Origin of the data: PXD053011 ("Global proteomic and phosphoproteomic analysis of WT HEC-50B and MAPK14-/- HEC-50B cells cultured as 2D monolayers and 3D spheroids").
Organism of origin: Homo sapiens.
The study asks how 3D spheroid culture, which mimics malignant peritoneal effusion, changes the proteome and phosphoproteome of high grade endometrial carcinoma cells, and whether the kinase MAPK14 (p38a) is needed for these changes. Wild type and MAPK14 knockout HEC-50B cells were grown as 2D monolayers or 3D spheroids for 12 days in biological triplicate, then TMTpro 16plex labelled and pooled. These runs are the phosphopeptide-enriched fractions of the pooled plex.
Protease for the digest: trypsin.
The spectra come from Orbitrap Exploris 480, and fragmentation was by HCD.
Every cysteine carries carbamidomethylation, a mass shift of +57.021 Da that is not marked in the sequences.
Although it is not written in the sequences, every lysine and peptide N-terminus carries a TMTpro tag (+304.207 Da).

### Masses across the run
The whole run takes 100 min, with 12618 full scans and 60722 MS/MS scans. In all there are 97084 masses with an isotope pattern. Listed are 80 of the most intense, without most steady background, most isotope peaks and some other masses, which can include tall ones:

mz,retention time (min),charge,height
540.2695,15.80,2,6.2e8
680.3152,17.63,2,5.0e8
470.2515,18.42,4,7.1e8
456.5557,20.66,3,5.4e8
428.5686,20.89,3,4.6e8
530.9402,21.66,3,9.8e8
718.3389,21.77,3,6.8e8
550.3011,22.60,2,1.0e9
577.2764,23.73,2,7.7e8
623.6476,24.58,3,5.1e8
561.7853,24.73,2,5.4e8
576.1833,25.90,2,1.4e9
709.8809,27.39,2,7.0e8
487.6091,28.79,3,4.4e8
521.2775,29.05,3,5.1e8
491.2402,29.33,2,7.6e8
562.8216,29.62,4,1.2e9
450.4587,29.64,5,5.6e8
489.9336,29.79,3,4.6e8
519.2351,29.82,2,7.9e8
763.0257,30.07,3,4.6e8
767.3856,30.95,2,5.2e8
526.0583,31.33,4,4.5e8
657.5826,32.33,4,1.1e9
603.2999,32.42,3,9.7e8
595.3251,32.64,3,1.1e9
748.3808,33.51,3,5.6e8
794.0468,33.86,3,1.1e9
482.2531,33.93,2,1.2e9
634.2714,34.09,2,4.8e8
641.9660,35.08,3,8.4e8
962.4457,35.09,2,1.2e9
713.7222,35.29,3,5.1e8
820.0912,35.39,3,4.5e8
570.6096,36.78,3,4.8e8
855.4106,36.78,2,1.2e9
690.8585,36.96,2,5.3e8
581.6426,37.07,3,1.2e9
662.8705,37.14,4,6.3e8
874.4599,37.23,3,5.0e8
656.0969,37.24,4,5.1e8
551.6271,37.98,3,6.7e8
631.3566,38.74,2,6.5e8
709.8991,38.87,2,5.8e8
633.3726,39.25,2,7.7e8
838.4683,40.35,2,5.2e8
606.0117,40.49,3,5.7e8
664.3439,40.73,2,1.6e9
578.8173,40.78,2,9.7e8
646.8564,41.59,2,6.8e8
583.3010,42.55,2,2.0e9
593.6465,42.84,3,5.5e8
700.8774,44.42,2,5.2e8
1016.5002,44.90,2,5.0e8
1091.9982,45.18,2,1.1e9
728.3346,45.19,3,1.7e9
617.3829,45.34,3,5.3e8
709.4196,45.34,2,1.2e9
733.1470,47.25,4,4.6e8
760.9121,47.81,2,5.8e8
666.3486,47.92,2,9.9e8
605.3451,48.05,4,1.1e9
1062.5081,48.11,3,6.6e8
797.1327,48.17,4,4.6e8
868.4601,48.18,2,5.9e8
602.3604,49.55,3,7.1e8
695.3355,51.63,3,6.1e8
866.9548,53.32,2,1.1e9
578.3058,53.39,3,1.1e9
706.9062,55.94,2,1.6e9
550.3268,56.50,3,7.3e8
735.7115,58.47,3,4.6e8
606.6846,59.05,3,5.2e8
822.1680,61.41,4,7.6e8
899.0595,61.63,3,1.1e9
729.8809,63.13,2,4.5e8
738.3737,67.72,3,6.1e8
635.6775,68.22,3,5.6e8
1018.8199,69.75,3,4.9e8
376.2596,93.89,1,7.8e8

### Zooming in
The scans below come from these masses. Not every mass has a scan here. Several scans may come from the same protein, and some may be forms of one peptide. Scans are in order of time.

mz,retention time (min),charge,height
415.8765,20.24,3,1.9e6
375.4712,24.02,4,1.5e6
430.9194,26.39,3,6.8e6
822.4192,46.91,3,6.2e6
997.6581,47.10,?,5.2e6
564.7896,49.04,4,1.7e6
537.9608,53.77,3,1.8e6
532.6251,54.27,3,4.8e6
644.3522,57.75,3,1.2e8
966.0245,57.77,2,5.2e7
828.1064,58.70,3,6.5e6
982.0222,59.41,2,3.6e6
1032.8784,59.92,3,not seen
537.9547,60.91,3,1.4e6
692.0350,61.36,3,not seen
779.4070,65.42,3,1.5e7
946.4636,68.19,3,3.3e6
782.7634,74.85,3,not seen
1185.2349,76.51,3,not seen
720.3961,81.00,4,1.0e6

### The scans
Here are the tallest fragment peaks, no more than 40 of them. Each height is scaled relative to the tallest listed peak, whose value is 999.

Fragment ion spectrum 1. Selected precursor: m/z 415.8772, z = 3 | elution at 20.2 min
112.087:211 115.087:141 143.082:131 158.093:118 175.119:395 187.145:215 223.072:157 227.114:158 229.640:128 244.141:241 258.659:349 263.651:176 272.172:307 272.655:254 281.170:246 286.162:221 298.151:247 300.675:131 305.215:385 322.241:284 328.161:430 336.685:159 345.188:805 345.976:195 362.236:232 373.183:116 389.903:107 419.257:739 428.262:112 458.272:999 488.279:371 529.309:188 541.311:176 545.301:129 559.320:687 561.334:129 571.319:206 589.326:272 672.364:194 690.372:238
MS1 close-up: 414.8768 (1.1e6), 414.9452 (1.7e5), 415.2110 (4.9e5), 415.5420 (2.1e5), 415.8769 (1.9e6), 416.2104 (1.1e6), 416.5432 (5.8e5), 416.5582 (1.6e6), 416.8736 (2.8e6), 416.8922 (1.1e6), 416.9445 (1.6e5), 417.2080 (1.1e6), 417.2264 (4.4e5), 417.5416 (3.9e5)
Putative peptide: NTSSIS(+79.97)PR
Est. probability: 0.45
Runners-up: NTS(+79.97)SISPR [0.35]; NT(+79.97)SSISPR [0.10]
Source protein: Transcription factor COE2 (EBF2, Q9HAK2)
What each peak is, assuming the first: 175.119 y1 | 272.172 y2 | 419.257 b1 | 158.093 y1-NH3 | 541.311 y5-H3PO4 | 589.326 b3-H2O | 112.087 R-NH3 immonium | 305.215 whole tag

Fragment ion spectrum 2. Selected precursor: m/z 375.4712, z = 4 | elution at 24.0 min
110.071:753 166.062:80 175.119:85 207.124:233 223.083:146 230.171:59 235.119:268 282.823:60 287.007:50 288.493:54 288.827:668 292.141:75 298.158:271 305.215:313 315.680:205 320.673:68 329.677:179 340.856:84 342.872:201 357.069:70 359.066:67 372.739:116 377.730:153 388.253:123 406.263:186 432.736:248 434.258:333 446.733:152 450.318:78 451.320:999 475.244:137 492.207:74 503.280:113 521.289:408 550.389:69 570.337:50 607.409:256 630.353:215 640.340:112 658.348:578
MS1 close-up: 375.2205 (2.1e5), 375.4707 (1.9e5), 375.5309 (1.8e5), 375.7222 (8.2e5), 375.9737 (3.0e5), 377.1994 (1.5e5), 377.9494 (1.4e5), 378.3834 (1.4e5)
Putative peptide: ESHPHGVK
Est. probability: 0.99
Source protein: Small acidic protein (SMAP, O00193)
What each peak is: 451.320 y1 | 550.389 y2 | 607.409 y3 | 372.739 y4²⁺ | 434.258 b1 | 521.289 b2 | 658.348 b3 | 329.677 b3²⁺ | 446.733 b5²⁺ | 298.158 b5³⁺ | 475.244 b6²⁺ | 503.280 b2-H2O | 640.340 b3-H2O | 320.673 b3-H2O²⁺ | 406.263 a1 | 630.353 a3 | 207.124 internal-HP-CO | 235.119 internal-HP | 292.141 internal-PHG | 110.071 H immonium | 305.215 whole tag

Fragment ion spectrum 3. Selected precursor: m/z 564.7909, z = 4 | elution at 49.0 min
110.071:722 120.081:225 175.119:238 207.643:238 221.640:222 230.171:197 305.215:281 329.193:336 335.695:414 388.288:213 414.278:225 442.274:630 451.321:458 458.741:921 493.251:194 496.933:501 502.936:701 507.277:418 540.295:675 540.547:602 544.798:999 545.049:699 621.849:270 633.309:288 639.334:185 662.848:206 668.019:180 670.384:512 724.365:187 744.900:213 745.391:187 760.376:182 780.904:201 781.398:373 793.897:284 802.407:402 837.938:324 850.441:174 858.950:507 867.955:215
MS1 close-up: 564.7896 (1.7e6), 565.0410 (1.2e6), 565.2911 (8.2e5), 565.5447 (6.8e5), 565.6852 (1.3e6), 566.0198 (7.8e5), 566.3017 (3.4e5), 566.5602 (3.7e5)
Putative peptide: HIDFSLRS(+79.97)PYGGGRPGR
Est. probability: 0.90
Source protein: Small ribosomal subunit protein uS4 (RPS9, P46781)
What each peak is: 175.119 y1 | 329.193 y3 | 458.741 y9²⁺ | 442.274 b1 | 221.640 b1²⁺ | 670.384 b3 | 335.695 b3²⁺ | 639.334 y7-NH3 | 493.251 y10-H3PO4²⁺ | 744.900 y14-H3PO4²⁺ | 858.950 y16-H3PO4²⁺ | 621.849 b8-H3PO4²⁺ | 414.278 a1 | 540.295 prec-H3PO4⁴⁺ | 110.071 H immonium | 120.081 F immonium | 305.215 whole tag | 540.547 prec-H3PO4⁴⁺+i

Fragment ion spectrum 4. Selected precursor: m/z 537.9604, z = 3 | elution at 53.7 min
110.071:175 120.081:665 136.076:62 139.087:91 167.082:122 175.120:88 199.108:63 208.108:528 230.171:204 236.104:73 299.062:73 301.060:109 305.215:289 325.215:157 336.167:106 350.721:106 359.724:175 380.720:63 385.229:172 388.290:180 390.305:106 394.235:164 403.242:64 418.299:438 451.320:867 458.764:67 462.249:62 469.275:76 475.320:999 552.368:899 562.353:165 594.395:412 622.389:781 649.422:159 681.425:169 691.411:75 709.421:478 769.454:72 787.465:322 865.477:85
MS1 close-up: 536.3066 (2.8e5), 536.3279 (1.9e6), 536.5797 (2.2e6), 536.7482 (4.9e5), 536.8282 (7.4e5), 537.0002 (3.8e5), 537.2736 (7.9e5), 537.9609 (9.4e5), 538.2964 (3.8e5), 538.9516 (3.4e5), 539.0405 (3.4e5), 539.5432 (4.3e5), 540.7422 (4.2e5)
Putative peptide: LGFSSS(+79.97)PTK
Est. probability: 0.98
Source protein: Protein AHNAK2 (AHNAK2, Q8IVF2)
What each peak is: 451.320 y1 | 552.368 y2 | 649.422 y3 | 325.215 y3²⁺ | 418.299 b1 | 475.320 b2 | 622.389 b3 | 709.421 b4 | 359.724 y4-H3PO4²⁺ | 403.242 y5-H3PO4²⁺ | 691.411 b4-H2O | 865.477 b6-H3PO4 | 390.305 a1 | 594.395 a3 | 681.425 a4 | 199.108 internal-PT | 120.081 F immonium | 305.215 whole tag

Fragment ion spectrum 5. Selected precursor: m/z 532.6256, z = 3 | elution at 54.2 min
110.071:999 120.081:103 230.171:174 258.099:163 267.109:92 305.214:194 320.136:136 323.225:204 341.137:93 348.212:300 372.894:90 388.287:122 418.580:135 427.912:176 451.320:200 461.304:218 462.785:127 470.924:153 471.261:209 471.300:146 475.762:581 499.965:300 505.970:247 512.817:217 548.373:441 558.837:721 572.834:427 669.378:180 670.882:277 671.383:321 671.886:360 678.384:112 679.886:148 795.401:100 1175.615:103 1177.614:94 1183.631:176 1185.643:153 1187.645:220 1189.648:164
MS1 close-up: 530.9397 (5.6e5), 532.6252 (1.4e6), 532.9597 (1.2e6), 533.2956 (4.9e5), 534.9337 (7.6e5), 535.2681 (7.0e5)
Putative peptide: SFRWS(+79.97)PK
Est. probability: 0.95
Source protein: Protein AHNAK2 (AHNAK2, Q8IVF2)
What each peak is: 451.320 y1 | 548.373 y2 | 348.212 b3²⁺ | 678.384 b3-NH3 | 475.762 b5-H3PO4²⁺ | 499.965 prec-H3PO4³⁺ | 120.081 F immonium | 305.214 whole tag

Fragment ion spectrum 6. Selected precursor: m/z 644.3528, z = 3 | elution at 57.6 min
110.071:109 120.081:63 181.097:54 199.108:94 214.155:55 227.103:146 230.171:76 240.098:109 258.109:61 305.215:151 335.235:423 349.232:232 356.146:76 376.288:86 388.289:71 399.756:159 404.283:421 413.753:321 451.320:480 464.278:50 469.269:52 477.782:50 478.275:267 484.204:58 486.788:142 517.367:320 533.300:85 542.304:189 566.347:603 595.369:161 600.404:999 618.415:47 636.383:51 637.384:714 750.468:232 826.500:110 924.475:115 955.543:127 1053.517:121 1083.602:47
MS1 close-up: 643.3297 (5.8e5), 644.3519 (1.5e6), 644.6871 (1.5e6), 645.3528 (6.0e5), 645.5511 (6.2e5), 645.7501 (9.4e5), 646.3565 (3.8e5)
Putative peptide: VLT(+79.97)PEEQLADK
Est. probability: 0.99
Source protein: Eukaryotic translation initiation factor 3 subunit J (EIF3J, O75822)
What each peak is: 451.320 y1 | 566.347 y2 | 637.384 y3 | 750.468 y4 | 404.283 b1 | 517.367 b2 | 924.475 b5 | 1053.517 b6 | 600.404 b3-H3PO4 | 826.500 b5-H3PO4 | 955.543 b6-H3PO4 | 1083.602 b7-H3PO4 | 376.288 a1 | 199.108 internal-PE-CO | 227.103 internal-PE | 240.098 internal-EQ-H2O | 258.109 internal-EQ | 356.146 internal-PEE | 484.204 internal-PEEQ | 305.215 whole tag

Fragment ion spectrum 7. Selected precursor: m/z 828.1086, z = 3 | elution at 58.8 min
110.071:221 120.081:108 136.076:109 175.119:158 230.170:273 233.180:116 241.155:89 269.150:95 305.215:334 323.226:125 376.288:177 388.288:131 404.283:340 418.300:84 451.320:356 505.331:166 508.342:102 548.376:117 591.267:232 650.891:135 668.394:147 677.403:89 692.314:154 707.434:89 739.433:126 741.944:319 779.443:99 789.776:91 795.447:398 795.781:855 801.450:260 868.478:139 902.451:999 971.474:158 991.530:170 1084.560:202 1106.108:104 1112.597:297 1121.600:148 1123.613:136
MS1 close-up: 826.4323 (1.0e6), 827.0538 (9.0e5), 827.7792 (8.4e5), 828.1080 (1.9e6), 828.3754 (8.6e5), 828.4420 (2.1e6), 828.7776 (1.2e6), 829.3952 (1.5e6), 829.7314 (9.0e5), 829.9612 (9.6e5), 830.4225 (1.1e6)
Putative peptide: VTYAEKLS(+79.97)PLTGQACR
Est. probability: 0.99
Source protein: A-kinase anchor protein 11 (AKAP11, Q9UKA4)
What each peak is: 175.119 y1 | 591.267 y5 | 692.314 y6 | 902.451 y8 | 404.283 b1 | 505.331 b2 | 668.394 b3 | 739.433 b4 | 868.478 b5 | 650.891 b6²⁺ | 707.434 b7²⁺ | 971.474 y9-H3PO4 | 1084.560 y10-H3PO4 | 741.944 b8-H3PO4²⁺ | 376.288 a1 | 795.447 prec-H3PO4³⁺ | 136.076 Y immonium | 305.215 whole tag | 795.781 prec-H3PO4³⁺+i

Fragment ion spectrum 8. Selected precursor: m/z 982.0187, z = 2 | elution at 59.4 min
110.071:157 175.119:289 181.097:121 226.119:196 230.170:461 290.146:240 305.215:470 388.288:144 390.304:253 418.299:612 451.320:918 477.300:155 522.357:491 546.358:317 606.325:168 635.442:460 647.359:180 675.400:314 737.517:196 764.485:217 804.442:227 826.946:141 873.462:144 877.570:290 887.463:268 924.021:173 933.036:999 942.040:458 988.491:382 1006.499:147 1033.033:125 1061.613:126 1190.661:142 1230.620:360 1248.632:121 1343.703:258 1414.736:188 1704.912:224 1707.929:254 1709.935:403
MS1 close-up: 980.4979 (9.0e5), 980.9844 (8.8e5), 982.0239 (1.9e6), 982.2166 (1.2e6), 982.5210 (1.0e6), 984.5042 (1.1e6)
Putative peptide: LQEES(+79.97)DLELAK
Est. probability: 0.99
Source protein: Eukaryotic translation initiation factor 3 subunit J (EIF3J, O75822)
What each peak is: 451.320 y1 | 522.357 y2 | 635.442 y3 | 764.485 y4 | 877.570 y5 | 418.299 b1 | 546.358 b2 | 675.400 b3 | 804.442 b4 | 1061.613 y7-H3PO4 | 1190.661 y8-H3PO4 | 873.462 b5-H3PO4 | 988.491 b6-H3PO4 | 1230.620 b8-H3PO4 | 1343.703 b9-H3PO4 | 1414.736 b10-H3PO4 | 390.304 a1 | 933.036 prec-H3PO4²⁺ | 305.215 whole tag

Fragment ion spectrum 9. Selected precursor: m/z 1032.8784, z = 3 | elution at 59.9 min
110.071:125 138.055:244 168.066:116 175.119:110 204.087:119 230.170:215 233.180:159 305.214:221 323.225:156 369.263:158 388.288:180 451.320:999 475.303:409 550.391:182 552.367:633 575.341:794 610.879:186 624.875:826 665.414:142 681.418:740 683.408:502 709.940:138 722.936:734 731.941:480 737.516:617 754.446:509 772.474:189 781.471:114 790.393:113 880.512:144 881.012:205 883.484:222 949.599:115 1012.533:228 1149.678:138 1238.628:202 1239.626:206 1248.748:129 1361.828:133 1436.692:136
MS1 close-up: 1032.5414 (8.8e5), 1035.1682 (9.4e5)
Putative peptide: KPDAEVLTVES(+79.97)PEEEAMTK isolated at M+1
Est. probability: 0.95
Source protein: Protein AHNAK2 (AHNAK2, Q8IVF2)
What each peak is: 451.320 y1 | 552.367 y2 | 683.408 y3 | 754.446 y4 | 883.484 y5 | 1012.533 y6 | 1238.628 y8 | 737.516 b1 | 369.263 b1²⁺ | 949.599 b3 | 475.303 b3²⁺ | 1149.678 b5 | 575.341 b5²⁺ | 1248.748 b6 | 624.875 b6²⁺ | 1361.828 b7 | 681.418 b7²⁺ | 731.941 b8²⁺ | 781.471 b9²⁺ | 1436.692 y10-H3PO4 | 722.936 b8-H2O²⁺ | 772.474 b9-H2O²⁺ | 880.512 b11-H3PO4²⁺ | 305.214 whole tag | 881.012 b11-H3PO4²⁺+i | 1239.626 y8+i

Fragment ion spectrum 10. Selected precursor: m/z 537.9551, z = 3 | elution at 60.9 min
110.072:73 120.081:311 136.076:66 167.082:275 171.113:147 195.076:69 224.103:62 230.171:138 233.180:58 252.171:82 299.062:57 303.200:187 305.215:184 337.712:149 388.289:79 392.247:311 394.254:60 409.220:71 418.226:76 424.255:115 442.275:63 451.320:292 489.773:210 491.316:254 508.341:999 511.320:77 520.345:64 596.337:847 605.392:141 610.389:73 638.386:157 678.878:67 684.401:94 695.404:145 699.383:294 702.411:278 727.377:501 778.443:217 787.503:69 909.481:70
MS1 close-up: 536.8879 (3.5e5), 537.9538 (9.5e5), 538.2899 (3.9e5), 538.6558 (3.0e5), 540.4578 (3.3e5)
Putative peptide: SFGMLS(+79.97)PGK
Est. probability: 0.99
Source protein: Protein AHNAK2 (AHNAK2, Q8IVF2)
What each peak is: 451.320 y1 | 508.341 y2 | 605.392 y3 | 303.200 y3²⁺ | 392.247 b1 | 596.337 b3 | 727.377 b4 | 491.316 y2-NH3 | 337.712 y4-H3PO4²⁺ | 787.503 y5-H3PO4 | 394.254 y5-H3PO4²⁺ | 909.481 b6-H3PO4 | 511.320 a2 | 699.383 a4 | 120.081 F immonium | 305.215 whole tag

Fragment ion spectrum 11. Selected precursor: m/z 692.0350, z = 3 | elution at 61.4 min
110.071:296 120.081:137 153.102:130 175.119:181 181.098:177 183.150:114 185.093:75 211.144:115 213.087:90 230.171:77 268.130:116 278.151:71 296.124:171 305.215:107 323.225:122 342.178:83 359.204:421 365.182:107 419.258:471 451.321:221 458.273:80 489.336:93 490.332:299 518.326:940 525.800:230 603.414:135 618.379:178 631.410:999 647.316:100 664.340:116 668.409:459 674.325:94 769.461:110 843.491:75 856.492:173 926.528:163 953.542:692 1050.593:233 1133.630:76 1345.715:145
Putative peptide: NVIPDT(+79.97)PPSTPLVPSR
Est. probability: 0.99
Source protein: A-kinase anchor protein 11 (AKAP11, Q9UKA4)
What each peak is: 175.119 y1 | 359.204 y3 | 458.273 y4 | 668.409 y6 | 769.461 y7 | 856.492 y8 | 953.542 y9 | 1050.593 y10 | 525.800 y10²⁺ | 419.258 b1 | 518.326 b2 | 631.410 b3 | 843.491 b5 | 342.178 y3-NH3 | 1133.630 y11-H3PO4 | 1345.715 y13-H3PO4 | 926.528 b6-H3PO4 | 490.332 a2 | 603.414 a3 | 183.150 internal-IP-CO | 185.093 internal-PS | 211.144 internal-IP | 213.087 internal-PD | 305.215 whole tag

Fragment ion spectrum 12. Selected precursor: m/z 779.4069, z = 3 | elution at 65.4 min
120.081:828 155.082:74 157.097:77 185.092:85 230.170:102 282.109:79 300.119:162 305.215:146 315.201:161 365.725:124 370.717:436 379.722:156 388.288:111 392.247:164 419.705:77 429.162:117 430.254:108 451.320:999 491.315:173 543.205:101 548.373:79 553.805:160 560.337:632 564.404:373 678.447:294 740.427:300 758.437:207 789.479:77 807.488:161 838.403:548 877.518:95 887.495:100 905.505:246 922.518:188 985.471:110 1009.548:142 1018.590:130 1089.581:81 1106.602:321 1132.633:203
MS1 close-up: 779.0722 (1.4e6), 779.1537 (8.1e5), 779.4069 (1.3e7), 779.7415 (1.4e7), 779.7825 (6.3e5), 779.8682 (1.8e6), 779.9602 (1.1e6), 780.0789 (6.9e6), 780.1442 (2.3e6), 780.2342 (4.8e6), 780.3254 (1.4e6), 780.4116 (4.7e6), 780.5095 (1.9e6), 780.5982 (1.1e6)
Putative peptide: SVS(+79.97)PTFLNPSDENLK
Est. probability: 0.99
Source protein: A-kinase anchor protein 11 (AKAP11, Q9UKA4)
What each peak is: 451.320 y1 | 564.404 y2 | 678.447 y3 | 807.488 y4 | 922.518 y5 | 1009.548 y6 | 1106.602 y7 | 553.805 y7²⁺ | 392.247 b1 | 491.315 b2 | 789.479 y4-H2O | 1089.581 y7-NH3 | 560.337 b3-H3PO4 | 758.437 b5-H3PO4 | 838.403 b5-H2O | 905.505 b6-H3PO4 | 985.471 b6-H2O | 1018.590 b7-H3PO4 | 1132.633 b8-H3PO4 | 157.097 internal-PS-CO | 185.092 internal-PS | 282.109 internal-PSD-H2O | 300.119 internal-PSD | 429.162 internal-PSDE | 543.205 internal-PSDEN | 120.081 F immonium | 305.215 whole tag

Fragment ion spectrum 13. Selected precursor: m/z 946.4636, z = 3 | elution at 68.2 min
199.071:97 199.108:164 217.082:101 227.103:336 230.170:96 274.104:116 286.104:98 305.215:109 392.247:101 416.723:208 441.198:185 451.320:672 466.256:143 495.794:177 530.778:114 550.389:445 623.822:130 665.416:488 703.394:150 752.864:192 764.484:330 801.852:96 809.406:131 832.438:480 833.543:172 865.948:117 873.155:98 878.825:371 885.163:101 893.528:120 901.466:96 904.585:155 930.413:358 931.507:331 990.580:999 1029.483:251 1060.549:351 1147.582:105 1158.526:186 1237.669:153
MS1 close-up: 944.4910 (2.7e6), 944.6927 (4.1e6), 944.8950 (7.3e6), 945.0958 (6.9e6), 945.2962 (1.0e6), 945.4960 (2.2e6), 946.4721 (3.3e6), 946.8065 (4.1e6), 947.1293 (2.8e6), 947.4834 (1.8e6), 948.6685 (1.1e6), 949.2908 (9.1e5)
Putative peptide: SLS(+79.97)EEVESSESGELPEVDVK
Est. probability: 0.95
Source protein: A-kinase anchor protein 11 (AKAP11, Q9UKA4)
What each peak is: 451.320 y1 | 550.389 y2 | 665.416 y3 | 764.484 y4 | 893.528 y5 | 990.580 y6 | 495.794 y6²⁺ | 392.247 b1 | 930.413 b5 | 1029.483 b6 | 1158.526 b7 | 703.394 b4-H3PO4 | 832.438 b5-H3PO4 | 931.507 b6-H3PO4 | 1060.549 b7-H3PO4 | 1147.582 b8-H3PO4 | 199.071 internal-ES-H2O | 199.108 internal-PE-CO | 217.082 internal-ES | 227.103 internal-PE | 274.104 internal-ESG | 441.198 internal-PEVD | 305.215 whole tag

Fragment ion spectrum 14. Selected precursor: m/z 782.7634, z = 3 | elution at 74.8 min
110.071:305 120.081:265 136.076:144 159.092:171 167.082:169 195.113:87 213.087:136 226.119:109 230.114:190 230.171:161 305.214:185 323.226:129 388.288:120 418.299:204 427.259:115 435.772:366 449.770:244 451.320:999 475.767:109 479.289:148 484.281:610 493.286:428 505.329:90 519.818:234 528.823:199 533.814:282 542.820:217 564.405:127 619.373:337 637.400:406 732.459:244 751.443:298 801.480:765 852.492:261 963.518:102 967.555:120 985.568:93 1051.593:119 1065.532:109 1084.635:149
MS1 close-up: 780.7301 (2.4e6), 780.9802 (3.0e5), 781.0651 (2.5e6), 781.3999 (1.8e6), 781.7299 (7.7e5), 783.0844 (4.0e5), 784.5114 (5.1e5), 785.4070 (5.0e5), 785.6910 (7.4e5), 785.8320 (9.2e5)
Putative peptide: LSNLS(+79.97)PSVIAQTNWK
Est. probability: 0.99
Source protein: DENN domain-containing protein 5A (DENND5A, Q6IQ26)
What each peak is: 451.320 y1 | 637.400 y2 | 751.443 y3 | 852.492 y4 | 1051.593 y6 | 418.299 b1 | 505.329 b2 | 619.373 b3 | 732.459 b4 | 963.518 y5-NH3 | 801.480 b5-H3PO4 | 985.568 b7-H3PO4 | 1065.532 b7-H2O | 1084.635 b8-H3PO4 | 230.114 internal-QT | 159.092 W immonium | 305.214 whole tag

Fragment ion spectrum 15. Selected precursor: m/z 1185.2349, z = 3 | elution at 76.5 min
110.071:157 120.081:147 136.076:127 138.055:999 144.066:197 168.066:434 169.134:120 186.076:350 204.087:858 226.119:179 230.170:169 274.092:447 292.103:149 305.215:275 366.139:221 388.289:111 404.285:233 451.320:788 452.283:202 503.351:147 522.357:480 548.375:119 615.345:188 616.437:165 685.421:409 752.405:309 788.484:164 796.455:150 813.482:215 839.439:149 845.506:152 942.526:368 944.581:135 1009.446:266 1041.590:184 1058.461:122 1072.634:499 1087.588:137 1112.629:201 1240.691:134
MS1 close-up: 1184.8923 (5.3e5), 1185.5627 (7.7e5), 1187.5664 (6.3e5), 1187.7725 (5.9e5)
Putative peptide: FYHSTGS(+79.97)LNGYGCGDNVVQAVEQYAK isolated at M+1
Est. probability: 0.45
Runners-up: FYHST(+79.97)GSLNGYGCGDNVVQAVEQYAK isolated at M+1 [0.20]; FYHSTGS(+79.97)LN(+0.98)GYGCGDNVVQAVEQYAK [0.15]; FYHSTGS(+79.97)LNGYGCGDN(+0.98)VVQAVEQYAK [0.05]
Source protein: A-kinase anchor protein 11 (AKAP11, Q9UKA4)
What each peak is, assuming the first: 451.320 y1 | 522.357 y2 | 685.421 y3 | 813.482 y4 | 942.526 y5 | 1041.590 y6 | 1112.629 y7 | 1240.691 y8 | 452.283 b1 | 615.345 b2 | 752.405 b3 | 839.439 b4 | 796.455 y4-NH3 | 110.071 H immonium | 120.081 F immonium | 136.076 Y immonium | 305.215 whole tag

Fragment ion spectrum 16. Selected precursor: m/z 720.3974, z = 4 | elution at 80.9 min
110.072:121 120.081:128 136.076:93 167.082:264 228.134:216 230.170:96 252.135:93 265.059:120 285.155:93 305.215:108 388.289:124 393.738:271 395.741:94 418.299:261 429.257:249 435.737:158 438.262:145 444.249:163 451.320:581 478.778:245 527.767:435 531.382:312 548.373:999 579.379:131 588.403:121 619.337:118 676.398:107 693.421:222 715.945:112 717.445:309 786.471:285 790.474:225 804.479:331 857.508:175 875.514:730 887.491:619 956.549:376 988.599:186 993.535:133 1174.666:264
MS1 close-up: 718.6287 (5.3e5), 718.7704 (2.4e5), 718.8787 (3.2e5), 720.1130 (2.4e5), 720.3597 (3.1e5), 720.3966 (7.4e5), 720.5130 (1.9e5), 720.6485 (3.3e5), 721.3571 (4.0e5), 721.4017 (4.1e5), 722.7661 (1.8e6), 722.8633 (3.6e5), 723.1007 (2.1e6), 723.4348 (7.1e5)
Putative peptide: LLGESALEGINLNPVPS(+79.97)PNQK
Est. probability: 0.99
Source protein: DNA cross-link repair 1A protein (DCLRE1A, Q6PJP8)
What each peak is: 451.320 y1 | 579.379 y2 | 693.421 y3 | 790.474 y4 | 395.741 y4²⁺ | 527.767 y6²⁺ | 418.299 b1 | 531.382 b2 | 588.403 b3 | 717.445 b4 | 804.479 b5 | 875.514 b6 | 988.599 b7 | 1174.666 b9 | 676.398 y3-NH3 | 956.549 y6-H3PO4 | 478.778 y6-H3PO4²⁺ | 786.471 b5-H2O | 857.508 b6-H2O | 228.134 internal-IN | 265.059 internal-PS(+79.97) | 285.155 internal-GIN | 305.215 whole tag

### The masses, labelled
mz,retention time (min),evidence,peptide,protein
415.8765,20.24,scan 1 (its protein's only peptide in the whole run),NTSSIS(+79.97)PR (site uncertain),EBF2 (rests on one peptide)
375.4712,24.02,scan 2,ESHPHGVK,SMAP
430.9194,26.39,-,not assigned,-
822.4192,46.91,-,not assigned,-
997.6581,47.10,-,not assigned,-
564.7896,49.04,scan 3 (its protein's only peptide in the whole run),HIDFSLRS(+79.97)PYGGGRPGR,RPS9 (rests on one peptide)
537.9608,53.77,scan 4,LGFSSS(+79.97)PTK,AHNAK2
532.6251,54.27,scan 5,SFRWS(+79.97)PK,AHNAK2
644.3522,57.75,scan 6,VLT(+79.97)PEEQLADK,EIF3J
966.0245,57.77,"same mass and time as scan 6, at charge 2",VLT(+79.97)PEEQLADK,EIF3J
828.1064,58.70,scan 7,VTYAEKLS(+79.97)PLTGQACR,AKAP11
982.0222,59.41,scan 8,LQEES(+79.97)DLELAK,EIF3J
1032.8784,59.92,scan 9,KPDAEVLTVES(+79.97)PEEEAMTK isolated at M+1,AHNAK2
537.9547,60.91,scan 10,SFGMLS(+79.97)PGK,AHNAK2
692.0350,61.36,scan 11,NVIPDT(+79.97)PPSTPLVPSR,AKAP11
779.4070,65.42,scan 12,SVS(+79.97)PTFLNPSDENLK,AKAP11
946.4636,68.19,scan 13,SLS(+79.97)EEVESSESGELPEVDVK,AKAP11
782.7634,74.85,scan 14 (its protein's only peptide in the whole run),LSNLS(+79.97)PSVIAQTNWK,DENND5A (rests on one peptide)
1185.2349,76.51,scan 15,FYHSTGS(+79.97)LNGYGCGDNVVQAVEQYAK isolated at M+1 (modification uncertain),AKAP11
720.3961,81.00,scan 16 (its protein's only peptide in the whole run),LLGESALEGINLNPVPS(+79.97)PNQK,DCLRE1A (rests on one peptide)

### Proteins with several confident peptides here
- Scans 4, 5, 9 and 10: 4 peptides of Protein AHNAK2 (AHNAK2, Q8IVF2). These scans cover residues 4472-4480, 4962-4968, 5165-5183 and 5702-5710 of its 5795 residues.
- Scans 6 and 8: 2 peptides of Eukaryotic translation initiation factor 3 subunit J (EIF3J, O75822). These scans cover residues 107-117 and 123-133 of its 258 residues.
- Scans 7, 11, 12, 13 and 15: 5 peptides of A-kinase anchor protein 11 (AKAP11, Q9UKA4). These scans cover residues 1095-1110, 1169-1188, 1240-1254, 1520-1545 and 1573-1588 of its 1901 residues.